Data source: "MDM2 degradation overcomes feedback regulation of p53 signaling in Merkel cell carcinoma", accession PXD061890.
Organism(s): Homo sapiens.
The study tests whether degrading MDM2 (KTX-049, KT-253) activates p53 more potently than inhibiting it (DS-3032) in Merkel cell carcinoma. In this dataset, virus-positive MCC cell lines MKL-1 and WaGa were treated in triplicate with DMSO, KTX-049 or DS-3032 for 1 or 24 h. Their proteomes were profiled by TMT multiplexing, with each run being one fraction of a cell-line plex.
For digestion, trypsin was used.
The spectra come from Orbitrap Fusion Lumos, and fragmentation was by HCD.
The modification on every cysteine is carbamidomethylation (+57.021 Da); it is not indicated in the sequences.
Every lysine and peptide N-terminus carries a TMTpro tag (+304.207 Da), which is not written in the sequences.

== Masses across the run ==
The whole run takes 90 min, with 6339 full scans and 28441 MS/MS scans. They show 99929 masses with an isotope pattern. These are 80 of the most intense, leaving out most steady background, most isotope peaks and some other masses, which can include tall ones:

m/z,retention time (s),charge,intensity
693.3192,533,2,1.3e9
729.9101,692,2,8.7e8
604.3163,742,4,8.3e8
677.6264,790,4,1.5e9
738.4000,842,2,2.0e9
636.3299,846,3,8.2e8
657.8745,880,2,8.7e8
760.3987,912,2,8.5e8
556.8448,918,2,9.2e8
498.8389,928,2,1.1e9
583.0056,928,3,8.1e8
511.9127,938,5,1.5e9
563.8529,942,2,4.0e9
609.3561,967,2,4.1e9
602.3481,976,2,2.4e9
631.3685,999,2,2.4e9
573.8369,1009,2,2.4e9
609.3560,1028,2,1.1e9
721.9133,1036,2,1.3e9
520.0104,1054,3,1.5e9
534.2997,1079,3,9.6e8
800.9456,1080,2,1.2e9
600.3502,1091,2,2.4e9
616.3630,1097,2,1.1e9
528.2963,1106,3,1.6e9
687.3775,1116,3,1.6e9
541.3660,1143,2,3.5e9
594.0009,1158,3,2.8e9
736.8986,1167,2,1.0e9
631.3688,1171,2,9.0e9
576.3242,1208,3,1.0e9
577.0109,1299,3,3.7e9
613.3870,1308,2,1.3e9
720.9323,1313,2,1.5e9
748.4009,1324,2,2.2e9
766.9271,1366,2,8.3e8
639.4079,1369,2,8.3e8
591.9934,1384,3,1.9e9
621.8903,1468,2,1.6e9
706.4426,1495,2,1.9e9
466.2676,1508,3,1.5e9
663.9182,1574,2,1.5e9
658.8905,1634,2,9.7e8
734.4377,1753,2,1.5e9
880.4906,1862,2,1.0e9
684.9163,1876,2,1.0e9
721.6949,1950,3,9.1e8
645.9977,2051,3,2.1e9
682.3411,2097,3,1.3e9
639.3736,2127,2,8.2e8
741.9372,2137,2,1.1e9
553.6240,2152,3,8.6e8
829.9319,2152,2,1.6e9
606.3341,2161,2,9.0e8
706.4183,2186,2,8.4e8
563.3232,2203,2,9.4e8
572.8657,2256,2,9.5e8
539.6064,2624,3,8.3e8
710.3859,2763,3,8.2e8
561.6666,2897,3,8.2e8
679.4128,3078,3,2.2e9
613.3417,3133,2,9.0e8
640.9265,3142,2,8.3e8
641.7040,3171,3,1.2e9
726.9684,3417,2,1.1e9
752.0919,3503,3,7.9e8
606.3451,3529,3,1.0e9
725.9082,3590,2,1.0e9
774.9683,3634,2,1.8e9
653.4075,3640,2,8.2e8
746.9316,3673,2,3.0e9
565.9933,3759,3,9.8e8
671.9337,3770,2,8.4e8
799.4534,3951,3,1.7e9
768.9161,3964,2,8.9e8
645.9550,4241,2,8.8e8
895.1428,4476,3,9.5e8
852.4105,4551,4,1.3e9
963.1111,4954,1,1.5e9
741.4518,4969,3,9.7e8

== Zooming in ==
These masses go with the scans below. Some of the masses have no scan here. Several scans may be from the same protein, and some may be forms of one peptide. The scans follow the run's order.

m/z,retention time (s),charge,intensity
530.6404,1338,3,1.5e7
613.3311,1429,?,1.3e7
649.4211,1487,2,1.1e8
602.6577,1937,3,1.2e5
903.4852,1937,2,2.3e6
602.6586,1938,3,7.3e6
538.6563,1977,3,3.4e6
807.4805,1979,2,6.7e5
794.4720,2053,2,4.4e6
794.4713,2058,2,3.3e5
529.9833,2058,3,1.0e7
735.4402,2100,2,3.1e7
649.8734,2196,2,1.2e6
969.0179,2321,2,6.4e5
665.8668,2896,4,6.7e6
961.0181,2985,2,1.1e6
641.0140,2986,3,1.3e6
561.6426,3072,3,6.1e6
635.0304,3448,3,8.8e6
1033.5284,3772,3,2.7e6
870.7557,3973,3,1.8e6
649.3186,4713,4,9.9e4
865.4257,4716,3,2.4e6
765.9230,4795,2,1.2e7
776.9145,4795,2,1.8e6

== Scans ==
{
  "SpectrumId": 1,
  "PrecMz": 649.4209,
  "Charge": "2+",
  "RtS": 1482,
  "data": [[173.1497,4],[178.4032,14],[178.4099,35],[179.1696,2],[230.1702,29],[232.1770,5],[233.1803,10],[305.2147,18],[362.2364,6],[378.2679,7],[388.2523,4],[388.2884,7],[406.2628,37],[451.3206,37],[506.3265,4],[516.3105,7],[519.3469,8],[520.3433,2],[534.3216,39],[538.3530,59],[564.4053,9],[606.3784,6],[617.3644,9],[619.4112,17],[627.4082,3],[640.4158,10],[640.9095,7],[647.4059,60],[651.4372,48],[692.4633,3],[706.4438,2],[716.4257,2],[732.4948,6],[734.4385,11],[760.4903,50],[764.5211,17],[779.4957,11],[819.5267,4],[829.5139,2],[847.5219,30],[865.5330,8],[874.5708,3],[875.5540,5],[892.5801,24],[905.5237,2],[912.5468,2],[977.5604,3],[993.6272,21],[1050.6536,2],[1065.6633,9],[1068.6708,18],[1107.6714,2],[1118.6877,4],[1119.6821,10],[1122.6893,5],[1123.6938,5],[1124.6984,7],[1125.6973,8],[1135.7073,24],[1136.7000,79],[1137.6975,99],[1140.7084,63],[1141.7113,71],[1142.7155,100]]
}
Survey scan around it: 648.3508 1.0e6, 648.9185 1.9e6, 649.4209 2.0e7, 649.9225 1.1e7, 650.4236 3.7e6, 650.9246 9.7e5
Putative peptide: TLSAGLK (90%)
Protein: DBF4-type zinc finger-containing protein 2 (ZDBF2, Q9HCK1)
Identified fragments:
451.3206,y1 +K
564.4053,y2 +L
692.4633,y4 +AG
779.4957,y5 +S
892.5801,y6 +L
406.2628,b1 +T
519.3469,b2 +L
606.3784,b3 +S
734.4385,b5 +AG
847.5219,b6 +L
874.5708,y6-H2O
875.5540,y6-NH3
716.4257,b5-H2O
829.5139,b6-H2O
378.2679,a1
706.4438,a5
819.5267,a6
640.4158,precursor-H2O++
640.9095,precursor-NH3++
305.2147,intact tag

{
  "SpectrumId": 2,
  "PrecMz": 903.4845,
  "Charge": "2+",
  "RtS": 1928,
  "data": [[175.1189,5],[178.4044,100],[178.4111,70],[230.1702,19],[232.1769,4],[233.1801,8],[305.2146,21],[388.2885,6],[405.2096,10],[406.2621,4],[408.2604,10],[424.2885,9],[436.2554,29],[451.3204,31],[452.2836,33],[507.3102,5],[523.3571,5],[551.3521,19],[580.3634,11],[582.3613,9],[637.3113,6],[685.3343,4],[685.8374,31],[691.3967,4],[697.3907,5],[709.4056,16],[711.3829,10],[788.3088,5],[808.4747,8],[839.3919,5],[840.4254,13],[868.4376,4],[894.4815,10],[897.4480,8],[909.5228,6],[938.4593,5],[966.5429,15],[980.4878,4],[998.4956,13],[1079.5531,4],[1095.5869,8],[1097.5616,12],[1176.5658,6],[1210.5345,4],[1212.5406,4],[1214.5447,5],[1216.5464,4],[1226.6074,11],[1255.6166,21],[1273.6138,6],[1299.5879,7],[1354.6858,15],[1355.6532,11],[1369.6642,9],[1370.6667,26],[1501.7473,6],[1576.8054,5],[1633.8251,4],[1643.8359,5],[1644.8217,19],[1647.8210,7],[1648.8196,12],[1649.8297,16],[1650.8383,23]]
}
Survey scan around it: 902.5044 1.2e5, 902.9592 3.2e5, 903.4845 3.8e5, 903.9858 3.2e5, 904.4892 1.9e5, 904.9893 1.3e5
Putative peptide: FVCEGTVEEK (99%)
Protein: Transcription termination factor 2 (TTF2, Q9UNY4)
Identified fragments:
451.3204,y1 +K
580.3634,y2 +E
709.4056,y3 +E
808.4747,y4 +V
909.5228,y5 +T
966.5429,y6 +G
1095.5869,y7 +E
1255.6166,y8 +C
1354.6858,y9 +V
452.2836,b1 +F
551.3521,b2 +V
711.3829,b3 +C
840.4254,b4 +E
897.4480,b5 +G
998.4956,b6 +T
1097.5616,b7 +V
1226.6074,b8 +E
1355.6532,b9 +E
691.3967,y3-H2O
980.4878,b6-H2O
1079.5531,b7-H2O
424.2885,a1
523.3571,a2
894.4815,precursor-H2O++
305.2146,intact tag

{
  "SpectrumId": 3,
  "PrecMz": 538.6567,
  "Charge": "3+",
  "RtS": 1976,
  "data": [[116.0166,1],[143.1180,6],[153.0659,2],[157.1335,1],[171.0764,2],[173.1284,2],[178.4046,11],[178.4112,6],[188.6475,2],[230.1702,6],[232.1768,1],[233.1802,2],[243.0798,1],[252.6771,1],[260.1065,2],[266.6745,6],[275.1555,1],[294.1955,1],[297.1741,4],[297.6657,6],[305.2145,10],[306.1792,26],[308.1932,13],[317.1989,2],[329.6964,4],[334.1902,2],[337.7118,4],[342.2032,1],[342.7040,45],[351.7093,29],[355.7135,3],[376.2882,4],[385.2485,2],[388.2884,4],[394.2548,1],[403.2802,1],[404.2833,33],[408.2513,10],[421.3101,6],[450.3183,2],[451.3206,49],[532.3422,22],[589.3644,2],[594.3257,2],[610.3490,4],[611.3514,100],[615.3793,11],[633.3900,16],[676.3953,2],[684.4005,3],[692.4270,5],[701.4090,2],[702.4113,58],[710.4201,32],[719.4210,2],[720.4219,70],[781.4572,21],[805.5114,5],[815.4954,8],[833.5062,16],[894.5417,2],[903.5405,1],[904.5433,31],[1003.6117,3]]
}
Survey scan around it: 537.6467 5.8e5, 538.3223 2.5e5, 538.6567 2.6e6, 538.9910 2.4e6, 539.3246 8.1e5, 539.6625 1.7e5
Putative peptide: VQTSIAVCK (99%)
Protein: Transcription termination factor 2 (TTF2, Q9UNY4)
Identified fragments:
451.3206,y1 +K
611.3514,y2 +C
306.1792,y2++
710.4201,y3 +V
355.7135,y3++
781.4572,y4 +A
894.5417,y5 +I
404.2833,b1 +V
532.3422,b2 +Q
633.3900,b3 +T
720.4219,b4 +S
833.5062,b5 +I
904.5433,b6 +A
1003.6117,b7 +V
594.3257,y2-NH3
297.6657,y2-NH3++
615.3793,b3-H2O
702.4113,b4-H2O
815.4954,b5-H2O
376.2882,a1
692.4270,a4
805.5114,a5
260.1065,internal VC
305.2145,intact tag

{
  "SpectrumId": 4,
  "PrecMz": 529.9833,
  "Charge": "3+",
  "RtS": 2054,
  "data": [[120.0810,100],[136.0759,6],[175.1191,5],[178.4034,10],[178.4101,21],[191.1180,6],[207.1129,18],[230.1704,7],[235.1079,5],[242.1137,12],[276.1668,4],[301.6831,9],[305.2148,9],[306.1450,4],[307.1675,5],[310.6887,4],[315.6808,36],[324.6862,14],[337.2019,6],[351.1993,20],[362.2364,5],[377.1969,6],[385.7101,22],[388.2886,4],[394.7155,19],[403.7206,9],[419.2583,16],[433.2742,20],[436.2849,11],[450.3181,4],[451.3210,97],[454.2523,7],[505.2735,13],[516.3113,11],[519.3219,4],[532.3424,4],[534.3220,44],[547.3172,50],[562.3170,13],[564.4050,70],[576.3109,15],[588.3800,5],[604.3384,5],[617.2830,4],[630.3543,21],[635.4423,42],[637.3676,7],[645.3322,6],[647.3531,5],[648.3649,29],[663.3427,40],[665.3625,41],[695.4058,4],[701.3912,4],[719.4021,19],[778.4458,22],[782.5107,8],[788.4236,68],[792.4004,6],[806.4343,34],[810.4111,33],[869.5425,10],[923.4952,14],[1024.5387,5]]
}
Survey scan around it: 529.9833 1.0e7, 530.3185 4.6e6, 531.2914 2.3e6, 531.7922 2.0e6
Putative peptide: GGQTASFALK (99%)
Protein: GTP-binding protein 1 (GTPBP1, O00178)
Identified fragments:
451.3210,y1 +K
564.4050,y2 +L
635.4423,y3 +A
782.5107,y4 +F
869.5425,y5 +S
362.2364,b1 +G
419.2583,b2 +G
547.3172,b3 +Q
648.3649,b4 +T
719.4021,b5 +A
806.4343,b6 +S
1024.5387,b8 +FA
630.3543,b4-H2O
701.3912,b5-H2O
788.4236,b6-H2O
519.3219,a3
207.1129,internal SF-CO
235.1079,internal SF
306.1450,internal ASF
120.0810,F immonium
305.2148,intact tag

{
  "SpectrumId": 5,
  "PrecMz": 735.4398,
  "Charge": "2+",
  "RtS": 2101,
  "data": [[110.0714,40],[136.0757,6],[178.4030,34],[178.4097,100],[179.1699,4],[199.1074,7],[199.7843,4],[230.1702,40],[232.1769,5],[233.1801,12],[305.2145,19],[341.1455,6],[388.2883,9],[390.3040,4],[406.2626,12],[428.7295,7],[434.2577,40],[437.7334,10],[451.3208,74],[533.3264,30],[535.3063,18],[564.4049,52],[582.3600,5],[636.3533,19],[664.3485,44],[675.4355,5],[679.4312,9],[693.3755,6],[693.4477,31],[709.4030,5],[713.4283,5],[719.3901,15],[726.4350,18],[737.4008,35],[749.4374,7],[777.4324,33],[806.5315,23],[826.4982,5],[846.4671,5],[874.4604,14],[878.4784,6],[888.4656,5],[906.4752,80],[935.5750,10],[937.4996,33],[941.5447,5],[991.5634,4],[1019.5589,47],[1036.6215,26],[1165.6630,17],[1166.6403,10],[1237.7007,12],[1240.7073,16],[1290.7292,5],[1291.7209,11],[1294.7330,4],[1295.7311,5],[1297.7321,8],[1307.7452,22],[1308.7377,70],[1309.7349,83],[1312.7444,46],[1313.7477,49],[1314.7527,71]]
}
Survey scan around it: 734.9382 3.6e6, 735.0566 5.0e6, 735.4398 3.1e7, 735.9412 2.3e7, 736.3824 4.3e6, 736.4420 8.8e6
Putative peptide: ETELELK (99%)
Protein: WD repeat-containing protein 44 (WDR44, Q5JSH3) (or a close relative)
Identified fragments:
451.3208,y1 +K
564.4049,y2 +L
693.4477,y3 +E
806.5315,y4 +L
935.5750,y5 +E
1036.6215,y6 +T
434.2577,b1 +E
535.3063,b2 +T
664.3485,b3 +E
777.4324,b4 +L
906.4752,b5 +E
1019.5589,b6 +L
675.4355,y3-H2O
888.4656,b5-H2O
406.2626,a1
636.3533,a3
749.4374,a4
878.4784,a5
991.5634,a6
726.4350,precursor-H2O++
305.2145,intact tag

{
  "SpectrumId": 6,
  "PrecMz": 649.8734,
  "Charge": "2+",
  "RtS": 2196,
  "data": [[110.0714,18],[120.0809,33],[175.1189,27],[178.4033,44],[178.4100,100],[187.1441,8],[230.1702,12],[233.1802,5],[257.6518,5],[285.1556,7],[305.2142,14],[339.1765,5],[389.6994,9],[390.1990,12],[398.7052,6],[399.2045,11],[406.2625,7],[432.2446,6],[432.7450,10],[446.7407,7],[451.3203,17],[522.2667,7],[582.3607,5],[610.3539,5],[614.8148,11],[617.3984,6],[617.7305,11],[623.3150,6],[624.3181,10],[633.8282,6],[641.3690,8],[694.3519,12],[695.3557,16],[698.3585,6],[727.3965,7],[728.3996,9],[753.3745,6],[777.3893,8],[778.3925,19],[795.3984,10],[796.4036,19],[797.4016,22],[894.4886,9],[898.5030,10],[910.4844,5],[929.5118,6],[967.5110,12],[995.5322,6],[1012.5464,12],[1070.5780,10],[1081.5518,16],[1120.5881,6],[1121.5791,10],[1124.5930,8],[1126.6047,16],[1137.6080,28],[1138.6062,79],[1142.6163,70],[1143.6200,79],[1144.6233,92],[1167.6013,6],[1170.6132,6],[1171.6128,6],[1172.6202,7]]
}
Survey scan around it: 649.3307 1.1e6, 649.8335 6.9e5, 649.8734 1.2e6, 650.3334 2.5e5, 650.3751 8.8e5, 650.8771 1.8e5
Putative peptide: TFSSLGNLR (90%)
Protein: Zinc finger protein 823 (ZNF823, P16415)
Identified fragments:
175.1189,y1 +R
406.2625,b1 +T
727.3965,b4 +FSS
728.3996,y7-H2O
641.3690,precursor-NH3++
120.0809,F immonium
305.2142,intact tag

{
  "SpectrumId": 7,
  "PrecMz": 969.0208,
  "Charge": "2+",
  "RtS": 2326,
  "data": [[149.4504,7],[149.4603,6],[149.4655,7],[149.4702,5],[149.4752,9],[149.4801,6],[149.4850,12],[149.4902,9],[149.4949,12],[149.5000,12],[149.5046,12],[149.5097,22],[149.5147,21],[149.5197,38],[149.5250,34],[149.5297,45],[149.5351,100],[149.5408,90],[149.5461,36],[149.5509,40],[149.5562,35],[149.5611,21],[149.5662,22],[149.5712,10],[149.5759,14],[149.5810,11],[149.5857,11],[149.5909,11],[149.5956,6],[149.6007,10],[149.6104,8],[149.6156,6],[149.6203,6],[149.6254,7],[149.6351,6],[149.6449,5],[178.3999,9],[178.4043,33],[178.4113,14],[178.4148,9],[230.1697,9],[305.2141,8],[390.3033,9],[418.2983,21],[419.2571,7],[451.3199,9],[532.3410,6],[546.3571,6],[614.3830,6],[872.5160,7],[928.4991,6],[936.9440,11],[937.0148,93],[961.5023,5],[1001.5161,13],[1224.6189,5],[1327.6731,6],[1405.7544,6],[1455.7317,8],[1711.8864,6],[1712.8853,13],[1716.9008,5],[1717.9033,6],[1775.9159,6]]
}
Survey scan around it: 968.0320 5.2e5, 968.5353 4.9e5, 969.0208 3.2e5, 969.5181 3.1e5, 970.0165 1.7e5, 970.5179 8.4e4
Putative peptide: LQSGM(ox)VPNQYNPLR (60%)
Protein: Neurogenic locus notch homolog protein 1 (NOTCH1, P46531), if the peptide is right
Identified fragments:
1001.5161,y8
418.2983,b1 +L
546.3571,b2 +Q
1327.6731,y12-CH4SO
1455.7317,y13-CH4SO
872.5160,b6-CH4SO
390.3033,a1
937.0148,precursor-CH4SO++
305.2141,intact tag

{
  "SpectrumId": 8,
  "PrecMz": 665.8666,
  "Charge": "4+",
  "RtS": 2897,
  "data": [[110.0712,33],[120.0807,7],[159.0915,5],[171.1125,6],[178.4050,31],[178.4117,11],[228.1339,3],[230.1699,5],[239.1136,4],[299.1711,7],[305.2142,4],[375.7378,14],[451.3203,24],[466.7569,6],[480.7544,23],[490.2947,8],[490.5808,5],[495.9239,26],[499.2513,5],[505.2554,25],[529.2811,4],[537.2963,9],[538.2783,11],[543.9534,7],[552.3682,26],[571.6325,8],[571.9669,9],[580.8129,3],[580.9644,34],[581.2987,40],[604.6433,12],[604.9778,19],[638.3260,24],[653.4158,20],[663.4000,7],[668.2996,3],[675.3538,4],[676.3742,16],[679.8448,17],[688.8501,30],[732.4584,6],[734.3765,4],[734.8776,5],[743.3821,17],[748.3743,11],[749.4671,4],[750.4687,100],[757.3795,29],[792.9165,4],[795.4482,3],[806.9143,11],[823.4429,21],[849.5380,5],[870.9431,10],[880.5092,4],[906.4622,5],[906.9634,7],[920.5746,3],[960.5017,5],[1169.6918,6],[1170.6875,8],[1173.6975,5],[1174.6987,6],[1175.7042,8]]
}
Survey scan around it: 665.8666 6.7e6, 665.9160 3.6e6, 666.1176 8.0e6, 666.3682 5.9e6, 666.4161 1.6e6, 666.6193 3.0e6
Putative peptide: GQWFHISDTHVQAVPTTK (99%)
Protein: Ubiquitin carboxyl-terminal hydrolase 16 (USP16, Q9Y5T5)
Identified fragments:
451.3203,y1 +K
552.3682,y2 +T
653.4158,y3 +T
750.4687,y4 +P
375.7378,y4++
849.5380,y5 +V
920.5746,y6 +A
490.2947,b2 +GQ
676.3742,b3 +W
823.4429,b4 +F
960.5017,b5 +H
480.7544,b5++
537.2963,b6++ +I
580.8129,b7++ +S
638.3260,b8++ +D
688.8501,b9++ +T
757.3795,b10++ +H
505.2554,b10+++
806.9143,b11++ +V
538.2783,b11+++
870.9431,b12++ +Q
580.9644,b12+++
906.4622,b13++ +A
604.6433,b13+++
732.4584,y4-H2O
679.8448,b9-H2O++
748.3743,b10-H2O++
795.4482,a4
171.1125,internal AV
228.1339,internal VQ
239.1136,internal TH
299.1711,internal VQA
110.0712,H immonium
120.0807,F immonium
159.0915,W immonium
305.2142,intact tag
581.2987,b12+++ isotope
604.9778,b13+++ isotope
906.9634,b13++ isotope

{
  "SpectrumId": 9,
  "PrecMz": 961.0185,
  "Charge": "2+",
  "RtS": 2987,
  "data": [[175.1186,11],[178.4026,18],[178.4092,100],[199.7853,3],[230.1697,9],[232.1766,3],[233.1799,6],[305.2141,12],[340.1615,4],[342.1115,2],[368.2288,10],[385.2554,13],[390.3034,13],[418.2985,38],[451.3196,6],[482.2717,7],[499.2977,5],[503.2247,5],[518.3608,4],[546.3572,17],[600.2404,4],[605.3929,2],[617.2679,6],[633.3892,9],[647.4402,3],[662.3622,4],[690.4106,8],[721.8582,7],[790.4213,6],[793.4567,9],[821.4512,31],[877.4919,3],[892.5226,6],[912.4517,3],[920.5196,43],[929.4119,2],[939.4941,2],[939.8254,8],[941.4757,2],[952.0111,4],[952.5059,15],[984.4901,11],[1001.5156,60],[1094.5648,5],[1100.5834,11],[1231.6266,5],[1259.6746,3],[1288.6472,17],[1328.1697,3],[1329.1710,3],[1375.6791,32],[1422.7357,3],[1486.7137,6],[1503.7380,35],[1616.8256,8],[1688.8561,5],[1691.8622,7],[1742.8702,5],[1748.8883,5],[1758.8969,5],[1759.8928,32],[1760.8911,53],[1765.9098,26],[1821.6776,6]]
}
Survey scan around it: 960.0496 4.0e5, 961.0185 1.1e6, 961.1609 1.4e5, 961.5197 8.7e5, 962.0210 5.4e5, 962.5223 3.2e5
Putative peptide: LQSGMVPNQYNPLR (99%)
Protein: Neurogenic locus notch homolog protein 1 (NOTCH1, P46531)
Identified fragments:
175.1186,y1 +R
385.2554,y3 +PL
499.2977,y4 +N
662.3622,y5 +Y
790.4213,y6 +Q
1001.5156,y8 +PN
1100.5834,y9 +V
1231.6266,y10 +M
1288.6472,y11 +G
1375.6791,y12 +S
1503.7380,y13 +Q
418.2985,b1 +L
546.3572,b2 +Q
633.3892,b3 +S
690.4106,b4 +G
821.4512,b5 +M
920.5196,b6 +V
1259.6746,b9 +PNQ
1422.7357,b10 +Y
368.2288,y3-NH3
482.2717,y4-NH3
984.4901,y8-NH3
1486.7137,y13-NH3
390.3034,a1
518.3608,a2
605.3929,a3
793.4567,a5
892.5226,a6
952.0111,precursor-H2O++
952.5059,precursor-NH3++
340.1615,internal PNQ
503.2247,internal PNQY
617.2679,internal PNQYN
305.2141,intact tag

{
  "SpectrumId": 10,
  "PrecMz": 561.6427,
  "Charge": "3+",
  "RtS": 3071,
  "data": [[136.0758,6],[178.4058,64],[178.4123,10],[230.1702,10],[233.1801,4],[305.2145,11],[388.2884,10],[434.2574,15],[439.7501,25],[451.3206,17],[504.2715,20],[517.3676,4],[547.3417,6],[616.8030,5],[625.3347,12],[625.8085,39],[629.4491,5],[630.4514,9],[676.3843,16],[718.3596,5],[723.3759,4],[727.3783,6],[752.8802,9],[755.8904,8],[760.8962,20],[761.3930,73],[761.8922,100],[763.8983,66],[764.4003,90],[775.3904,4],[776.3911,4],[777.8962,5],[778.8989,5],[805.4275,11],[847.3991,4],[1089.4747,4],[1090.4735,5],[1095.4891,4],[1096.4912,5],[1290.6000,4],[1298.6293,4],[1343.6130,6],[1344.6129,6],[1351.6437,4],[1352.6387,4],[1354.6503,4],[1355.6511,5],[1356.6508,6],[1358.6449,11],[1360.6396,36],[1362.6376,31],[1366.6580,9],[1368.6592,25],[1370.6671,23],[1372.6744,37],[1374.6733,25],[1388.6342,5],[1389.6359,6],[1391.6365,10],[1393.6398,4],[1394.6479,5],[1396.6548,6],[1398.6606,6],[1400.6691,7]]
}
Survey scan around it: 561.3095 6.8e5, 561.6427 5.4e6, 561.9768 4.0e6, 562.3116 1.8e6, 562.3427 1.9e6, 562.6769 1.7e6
Putative peptide: ELEEYLEK + a sodium ion in place of a proton (+21.982 Da) (site open) (40%)
Protein: Cleavage and polyadenylation specificity factor subunit 2 (CPSF2, Q9P2I0), if the peptide is right
Identified fragments:
451.3206,y1 +K
439.7501,y4++ +YLE(na)
504.2715,y5++ +E
625.3347,y7++ +LE
434.2574,b1 +E
547.3417,b2 +L
676.3843,b3 +E
805.4275,b4 +E
136.0758,Y immonium
305.2145,intact tag

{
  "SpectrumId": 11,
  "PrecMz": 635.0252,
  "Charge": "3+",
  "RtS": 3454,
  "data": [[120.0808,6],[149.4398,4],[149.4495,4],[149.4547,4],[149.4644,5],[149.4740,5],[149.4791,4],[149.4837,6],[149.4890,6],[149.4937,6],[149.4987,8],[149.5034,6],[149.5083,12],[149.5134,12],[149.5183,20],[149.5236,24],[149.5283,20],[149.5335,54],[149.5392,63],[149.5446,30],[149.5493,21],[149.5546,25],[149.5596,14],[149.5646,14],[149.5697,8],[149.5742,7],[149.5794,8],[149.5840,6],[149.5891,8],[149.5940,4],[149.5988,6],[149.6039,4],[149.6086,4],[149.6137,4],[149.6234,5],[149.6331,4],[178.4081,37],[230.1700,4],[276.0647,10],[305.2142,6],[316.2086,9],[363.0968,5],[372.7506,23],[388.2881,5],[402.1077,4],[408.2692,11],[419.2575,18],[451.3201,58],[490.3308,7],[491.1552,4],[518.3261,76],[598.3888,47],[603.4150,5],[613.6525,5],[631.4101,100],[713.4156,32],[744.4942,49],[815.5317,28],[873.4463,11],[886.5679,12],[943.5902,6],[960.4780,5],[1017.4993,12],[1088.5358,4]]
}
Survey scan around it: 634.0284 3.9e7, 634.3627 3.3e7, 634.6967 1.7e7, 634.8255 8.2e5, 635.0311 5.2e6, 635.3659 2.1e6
Putative peptide: NVLLAAGSCDFK (99%)
Protein: Actin-related protein 2/3 complex subunit 1A (ARPC1A, Q92747) (or a close relative)
Identified fragments:
451.3201,y1 +K
598.3888,y2 +F
713.4156,y3 +D
873.4463,y4 +C
960.4780,y5 +S
1017.4993,y6 +G
1088.5358,y7 +A
419.2575,b1 +N
518.3261,b2 +V
631.4101,b3 +L
744.4942,b4 +L
815.5317,b5 +A
886.5679,b6 +A
943.5902,b7 +G
490.3308,a2
603.4150,a3
276.0647,internal CD
363.0968,internal SCD
120.0808,F immonium
305.2142,intact tag

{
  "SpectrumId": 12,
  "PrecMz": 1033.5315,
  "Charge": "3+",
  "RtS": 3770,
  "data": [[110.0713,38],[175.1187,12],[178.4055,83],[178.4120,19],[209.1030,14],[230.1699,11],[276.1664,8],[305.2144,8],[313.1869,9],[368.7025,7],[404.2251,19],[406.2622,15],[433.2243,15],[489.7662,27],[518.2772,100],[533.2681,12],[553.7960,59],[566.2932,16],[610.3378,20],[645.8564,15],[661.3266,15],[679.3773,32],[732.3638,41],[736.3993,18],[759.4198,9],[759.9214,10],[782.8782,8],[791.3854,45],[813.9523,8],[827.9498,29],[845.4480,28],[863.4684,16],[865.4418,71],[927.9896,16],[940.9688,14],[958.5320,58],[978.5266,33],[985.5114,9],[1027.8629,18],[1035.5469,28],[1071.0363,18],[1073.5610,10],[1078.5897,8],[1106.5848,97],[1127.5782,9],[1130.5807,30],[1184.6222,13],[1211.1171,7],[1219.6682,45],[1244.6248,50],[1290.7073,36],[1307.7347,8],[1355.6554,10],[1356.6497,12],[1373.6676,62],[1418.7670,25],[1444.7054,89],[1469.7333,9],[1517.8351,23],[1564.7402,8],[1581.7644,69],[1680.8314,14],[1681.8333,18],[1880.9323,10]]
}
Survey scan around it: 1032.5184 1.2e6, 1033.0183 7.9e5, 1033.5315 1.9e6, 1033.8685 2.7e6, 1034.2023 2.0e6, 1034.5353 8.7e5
Putative peptide: TCLGELGAIAQVHAENGDIIAQEQTR (99%)
Protein: Dihydropyrimidinase-related protein 3 (DPYSL3, Q14195)
Identified fragments:
175.1187,y1 +R
276.1664,y2 +T
404.2251,y3 +Q
533.2681,y4 +E
661.3266,y5 +Q
732.3638,y6 +A
845.4480,y7 +I
958.5320,y8 +I
1073.5610,y9 +D
1130.5807,y10 +G
1244.6248,y11 +N
1373.6676,y12 +E
1444.7054,y13 +A
1581.7644,y14 +H
791.3854,y14++
1680.8314,y15 +V
406.2622,b1 +T
566.2932,b2 +C
679.3773,b3 +L
736.3993,b4 +G
865.4418,b5 +E
978.5266,b6 +L
1035.5469,b7 +G
1106.5848,b8 +A
1219.6682,b9 +I
1290.7073,b10 +A
1418.7670,b11 +Q
1517.8351,b12 +V
827.9498,b13++ +H
863.4684,b14++ +A
927.9896,b15++ +E
1071.0363,b18++ +NGD
1127.5782,b19++ +I
1355.6554,y12-H2O
1356.6497,y12-NH3
1564.7402,y14-NH3
782.8782,y14-NH3++
1211.1171,b21-NH3++
1078.5897,a8
1027.8629,precursor-NH3+++
209.1030,internal HA
313.1869,internal IAQ
110.0713,H immonium
305.2144,intact tag
1681.8333,y15 isotope

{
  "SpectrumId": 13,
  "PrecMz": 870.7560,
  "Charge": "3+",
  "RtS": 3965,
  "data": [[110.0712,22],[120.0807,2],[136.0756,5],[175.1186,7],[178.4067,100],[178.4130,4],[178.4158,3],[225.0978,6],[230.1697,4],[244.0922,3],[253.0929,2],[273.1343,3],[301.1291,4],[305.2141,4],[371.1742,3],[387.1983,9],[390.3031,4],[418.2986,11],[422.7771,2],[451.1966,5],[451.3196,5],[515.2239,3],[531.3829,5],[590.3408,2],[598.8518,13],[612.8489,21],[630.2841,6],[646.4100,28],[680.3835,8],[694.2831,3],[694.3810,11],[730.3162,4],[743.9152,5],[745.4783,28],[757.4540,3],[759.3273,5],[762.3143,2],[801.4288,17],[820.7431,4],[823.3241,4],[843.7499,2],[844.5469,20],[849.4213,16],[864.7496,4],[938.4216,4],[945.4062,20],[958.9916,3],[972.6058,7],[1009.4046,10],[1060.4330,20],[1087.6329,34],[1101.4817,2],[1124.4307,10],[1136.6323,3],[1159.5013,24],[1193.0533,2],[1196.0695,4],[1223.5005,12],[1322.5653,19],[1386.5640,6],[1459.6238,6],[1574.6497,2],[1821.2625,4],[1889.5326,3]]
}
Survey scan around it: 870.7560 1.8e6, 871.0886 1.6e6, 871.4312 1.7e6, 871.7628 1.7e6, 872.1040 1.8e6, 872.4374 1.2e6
Putative peptide: IIDVVQDHYVDWEQDM(ox)ER (99%)
Protein: LEM domain-containing protein 2 (LEMD2, Q8NC56)
Identified fragments:
175.1186,y1 +R
451.1966,y3 +M(ox)E
694.2831,y5 +QD
823.3241,y6 +E
1009.4046,y7 +W
1124.4307,y8 +D
1223.5005,y9 +V
1386.5640,y10 +Y
762.3143,y11++ +H
418.2986,b1 +I
531.3829,b2 +I
646.4100,b3 +D
745.4783,b4 +V
844.5469,b5 +V
972.6058,b6 +Q
1087.6329,b7 +D
612.8489,b8++ +H
694.3810,b9++ +Y
743.9152,b10++ +V
801.4288,b11++ +D
958.9916,b13++ +WE
387.1983,y3-CH4SO
630.2841,y5-CH4SO
759.3273,y6-CH4SO
945.4062,y7-CH4SO
1060.4330,y8-CH4SO
1159.5013,y9-CH4SO
1322.5653,y10-CH4SO
1459.6238,y11-CH4SO
730.3162,y11-CH4SO++
1574.6497,y12-CH4SO
390.3031,a1
849.4213,precursor-CH4SO+++
864.7496,precursor-H2O+++
225.0978,internal DH-CO
244.0922,internal QD
253.0929,internal DH
273.1343,internal HY-CO
301.1291,internal HY
515.2239,internal DHYV
110.0712,H immonium
136.0756,Y immonium
305.2141,intact tag

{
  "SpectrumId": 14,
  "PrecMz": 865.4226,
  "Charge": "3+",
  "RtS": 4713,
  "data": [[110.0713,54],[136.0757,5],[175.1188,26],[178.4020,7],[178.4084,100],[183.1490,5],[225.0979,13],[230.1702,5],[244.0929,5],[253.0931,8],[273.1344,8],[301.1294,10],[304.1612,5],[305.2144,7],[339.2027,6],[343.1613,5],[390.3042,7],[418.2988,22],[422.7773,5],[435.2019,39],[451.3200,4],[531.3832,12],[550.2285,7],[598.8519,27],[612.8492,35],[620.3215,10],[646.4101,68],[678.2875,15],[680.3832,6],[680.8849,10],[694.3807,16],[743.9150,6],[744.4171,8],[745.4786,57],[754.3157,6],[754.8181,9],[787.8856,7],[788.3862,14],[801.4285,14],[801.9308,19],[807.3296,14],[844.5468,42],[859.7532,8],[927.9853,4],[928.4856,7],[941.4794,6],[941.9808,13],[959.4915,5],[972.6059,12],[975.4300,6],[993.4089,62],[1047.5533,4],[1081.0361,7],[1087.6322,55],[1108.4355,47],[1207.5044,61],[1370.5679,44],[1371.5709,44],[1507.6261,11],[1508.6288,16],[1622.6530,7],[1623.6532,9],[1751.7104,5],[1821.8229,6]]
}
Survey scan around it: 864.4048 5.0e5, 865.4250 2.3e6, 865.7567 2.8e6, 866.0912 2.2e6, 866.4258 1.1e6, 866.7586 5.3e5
Compared with scan 13, this peptide measures about 16.00 Da lighter. The peaks in common include that scan's b5, b6, b7, b8++, b9++, b10++, b11++ and y1. Moved by the same mass: that scan's y3 to 435.2019, y5 to 678.2875, y6 to 807.3296, y7 to 993.4089, y8 to 1108.4355.
Putative peptide: IIDVVQDHYVDWEQDMER (99%)
Protein: LEM domain-containing protein 2 (LEMD2, Q8NC56)
Identified fragments:
175.1188,y1 +R
304.1612,y2 +E
435.2019,y3 +M
550.2285,y4 +D
678.2875,y5 +Q
807.3296,y6 +E
993.4089,y7 +W
1108.4355,y8 +D
1207.5044,y9 +V
1370.5679,y10 +Y
1507.6261,y11 +H
754.3157,y11++
1622.6530,y12 +D
418.2988,b1 +I
531.3832,b2 +I
646.4101,b3 +D
745.4786,b4 +V
844.5468,b5 +V
972.6059,b6 +Q
1087.6322,b7 +D
612.8492,b8++ +H
694.3807,b9++ +Y
743.9150,b10++ +V
801.4285,b11++ +D
390.3042,a1
859.7532,precursor-NH3+++
225.0979,internal DH-CO
244.0929,internal QD
253.0931,internal DH
273.1344,internal HY-CO
301.1294,internal HY
343.1613,internal VQD
110.0713,H immonium
136.0757,Y immonium
305.2144,intact tag
744.4171,b10++ isotope
754.8181,y11++ isotope
801.9308,b11++ isotope
1371.5709,y10 isotope
1508.6288,y11 isotope
1623.6532,y12 isotope

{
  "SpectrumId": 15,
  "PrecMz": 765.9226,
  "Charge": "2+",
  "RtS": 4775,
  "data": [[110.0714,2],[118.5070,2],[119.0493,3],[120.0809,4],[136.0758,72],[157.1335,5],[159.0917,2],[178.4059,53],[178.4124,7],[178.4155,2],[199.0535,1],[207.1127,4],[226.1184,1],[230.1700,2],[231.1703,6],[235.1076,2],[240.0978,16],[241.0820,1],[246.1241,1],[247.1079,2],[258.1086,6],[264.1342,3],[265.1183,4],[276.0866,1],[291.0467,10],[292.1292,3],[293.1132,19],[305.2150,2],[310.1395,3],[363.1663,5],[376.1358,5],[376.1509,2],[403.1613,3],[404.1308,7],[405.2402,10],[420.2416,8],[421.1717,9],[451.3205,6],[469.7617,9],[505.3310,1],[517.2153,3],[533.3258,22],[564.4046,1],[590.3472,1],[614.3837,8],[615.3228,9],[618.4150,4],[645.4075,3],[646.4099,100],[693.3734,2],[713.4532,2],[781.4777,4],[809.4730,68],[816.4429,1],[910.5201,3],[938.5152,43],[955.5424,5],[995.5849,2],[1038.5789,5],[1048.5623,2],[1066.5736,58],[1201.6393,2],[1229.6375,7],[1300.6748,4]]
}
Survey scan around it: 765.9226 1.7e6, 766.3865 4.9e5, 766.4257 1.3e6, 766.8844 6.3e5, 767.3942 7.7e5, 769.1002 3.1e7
Putative peptide: DLLYEQYAIV (99%)
Protein: Cleavage and polyadenylation specificity factor subunit 2 (CPSF2, Q9P2I0)
Identified fragments:
231.1703,y2 +IV
420.2416,b1 +D
533.3258,b2 +L
646.4099,b3 +L
809.4730,b4 +Y
938.5152,b5 +E
1066.5736,b6 +Q
1229.6375,b7 +Y
1300.6748,b8 +A
1048.5623,b6-H2O
505.3310,a2
618.4150,a3
781.4777,a4
910.5201,a5
1038.5789,a6
1201.6393,a7
207.1127,internal YA-CO
235.1076,internal YA
240.0978,internal EQ-H2O
258.1086,internal EQ
264.1342,internal QY-CO
265.1183,internal YE-CO
292.1292,internal QY
293.1132,internal YE
363.1663,internal QYA
403.1613,internal YEQ-H2O
421.1717,internal YEQ
136.0758,Y immonium
305.2150,intact tag

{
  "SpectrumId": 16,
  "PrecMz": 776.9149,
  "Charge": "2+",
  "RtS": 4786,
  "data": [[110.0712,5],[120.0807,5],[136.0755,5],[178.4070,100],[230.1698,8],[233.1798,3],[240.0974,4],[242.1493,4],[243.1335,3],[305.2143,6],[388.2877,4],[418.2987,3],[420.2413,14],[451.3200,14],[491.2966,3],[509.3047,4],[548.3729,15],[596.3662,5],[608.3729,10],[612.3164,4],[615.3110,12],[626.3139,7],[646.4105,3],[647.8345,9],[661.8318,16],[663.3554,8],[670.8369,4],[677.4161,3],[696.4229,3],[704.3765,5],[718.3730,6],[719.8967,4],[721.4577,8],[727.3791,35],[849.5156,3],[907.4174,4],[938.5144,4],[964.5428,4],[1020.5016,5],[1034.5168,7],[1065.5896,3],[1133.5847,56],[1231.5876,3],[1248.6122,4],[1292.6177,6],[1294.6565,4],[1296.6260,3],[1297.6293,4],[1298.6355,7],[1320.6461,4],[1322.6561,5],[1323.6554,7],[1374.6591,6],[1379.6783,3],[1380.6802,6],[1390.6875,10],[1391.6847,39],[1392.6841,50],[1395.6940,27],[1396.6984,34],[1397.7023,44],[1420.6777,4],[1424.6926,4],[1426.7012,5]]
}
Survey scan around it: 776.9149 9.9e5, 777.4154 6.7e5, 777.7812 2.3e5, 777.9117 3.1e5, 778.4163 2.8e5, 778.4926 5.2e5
Putative peptide: unidentified

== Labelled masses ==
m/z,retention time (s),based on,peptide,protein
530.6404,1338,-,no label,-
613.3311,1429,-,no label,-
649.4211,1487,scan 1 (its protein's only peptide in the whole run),TLSAGLK,ZDBF2 (rests on one peptide)
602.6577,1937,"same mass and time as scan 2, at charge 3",FVCEGTVEEK,TTF2
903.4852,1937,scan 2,FVCEGTVEEK,TTF2
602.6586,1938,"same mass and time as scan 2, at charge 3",FVCEGTVEEK,TTF2
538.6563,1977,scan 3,VQTSIAVCK,TTF2
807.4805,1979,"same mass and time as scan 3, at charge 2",VQTSIAVCK,TTF2
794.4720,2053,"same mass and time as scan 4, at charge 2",GGQTASFALK,GTPBP1
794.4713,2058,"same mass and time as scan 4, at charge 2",GGQTASFALK,GTPBP1
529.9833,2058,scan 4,GGQTASFALK,GTPBP1
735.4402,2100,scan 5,ETELELK,WDR44 (or a close relative)
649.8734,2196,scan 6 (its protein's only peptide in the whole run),TFSSLGNLR,ZNF823 (rests on one peptide)
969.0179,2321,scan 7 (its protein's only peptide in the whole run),LQSGM(ox)VPNQYNPLR (uncertain),"NOTCH1, if the peptide is right (rests on one peptide)"
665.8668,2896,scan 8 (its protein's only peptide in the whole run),GQWFHISDTHVQAVPTTK,USP16 (rests on one peptide)
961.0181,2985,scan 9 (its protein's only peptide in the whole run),LQSGMVPNQYNPLR,NOTCH1 (rests on one peptide)
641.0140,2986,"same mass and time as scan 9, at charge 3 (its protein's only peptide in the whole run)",LQSGMVPNQYNPLR,NOTCH1 (rests on one peptide)
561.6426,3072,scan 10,ELEEYLEK with a sodium ion in place of a proton (+21.982 Da); the site is not settled (only a guess),"CPSF2, if the peptide is right"
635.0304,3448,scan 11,NVLLAAGSCDFK,ARPC1A (or a close relative)
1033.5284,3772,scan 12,TCLGELGAIAQVHAENGDIIAQEQTR,DPYSL3
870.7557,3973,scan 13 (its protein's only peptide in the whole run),IIDVVQDHYVDWEQDM(ox)ER,LEMD2 (rests on one peptide)
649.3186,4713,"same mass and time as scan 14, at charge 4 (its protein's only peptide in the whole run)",IIDVVQDHYVDWEQDMER,LEMD2 (rests on one peptide)
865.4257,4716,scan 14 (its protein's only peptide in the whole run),IIDVVQDHYVDWEQDMER,LEMD2 (rests on one peptide)
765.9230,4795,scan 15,DLLYEQYAIV,CPSF2
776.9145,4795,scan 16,no label,-

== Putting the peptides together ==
- Scans 2 and 3: 2 peptides of Transcription termination factor 2 (TTF2, Q9UNY4). These scans cover residues 747-755 and 1116-1125 of its 1162 residues.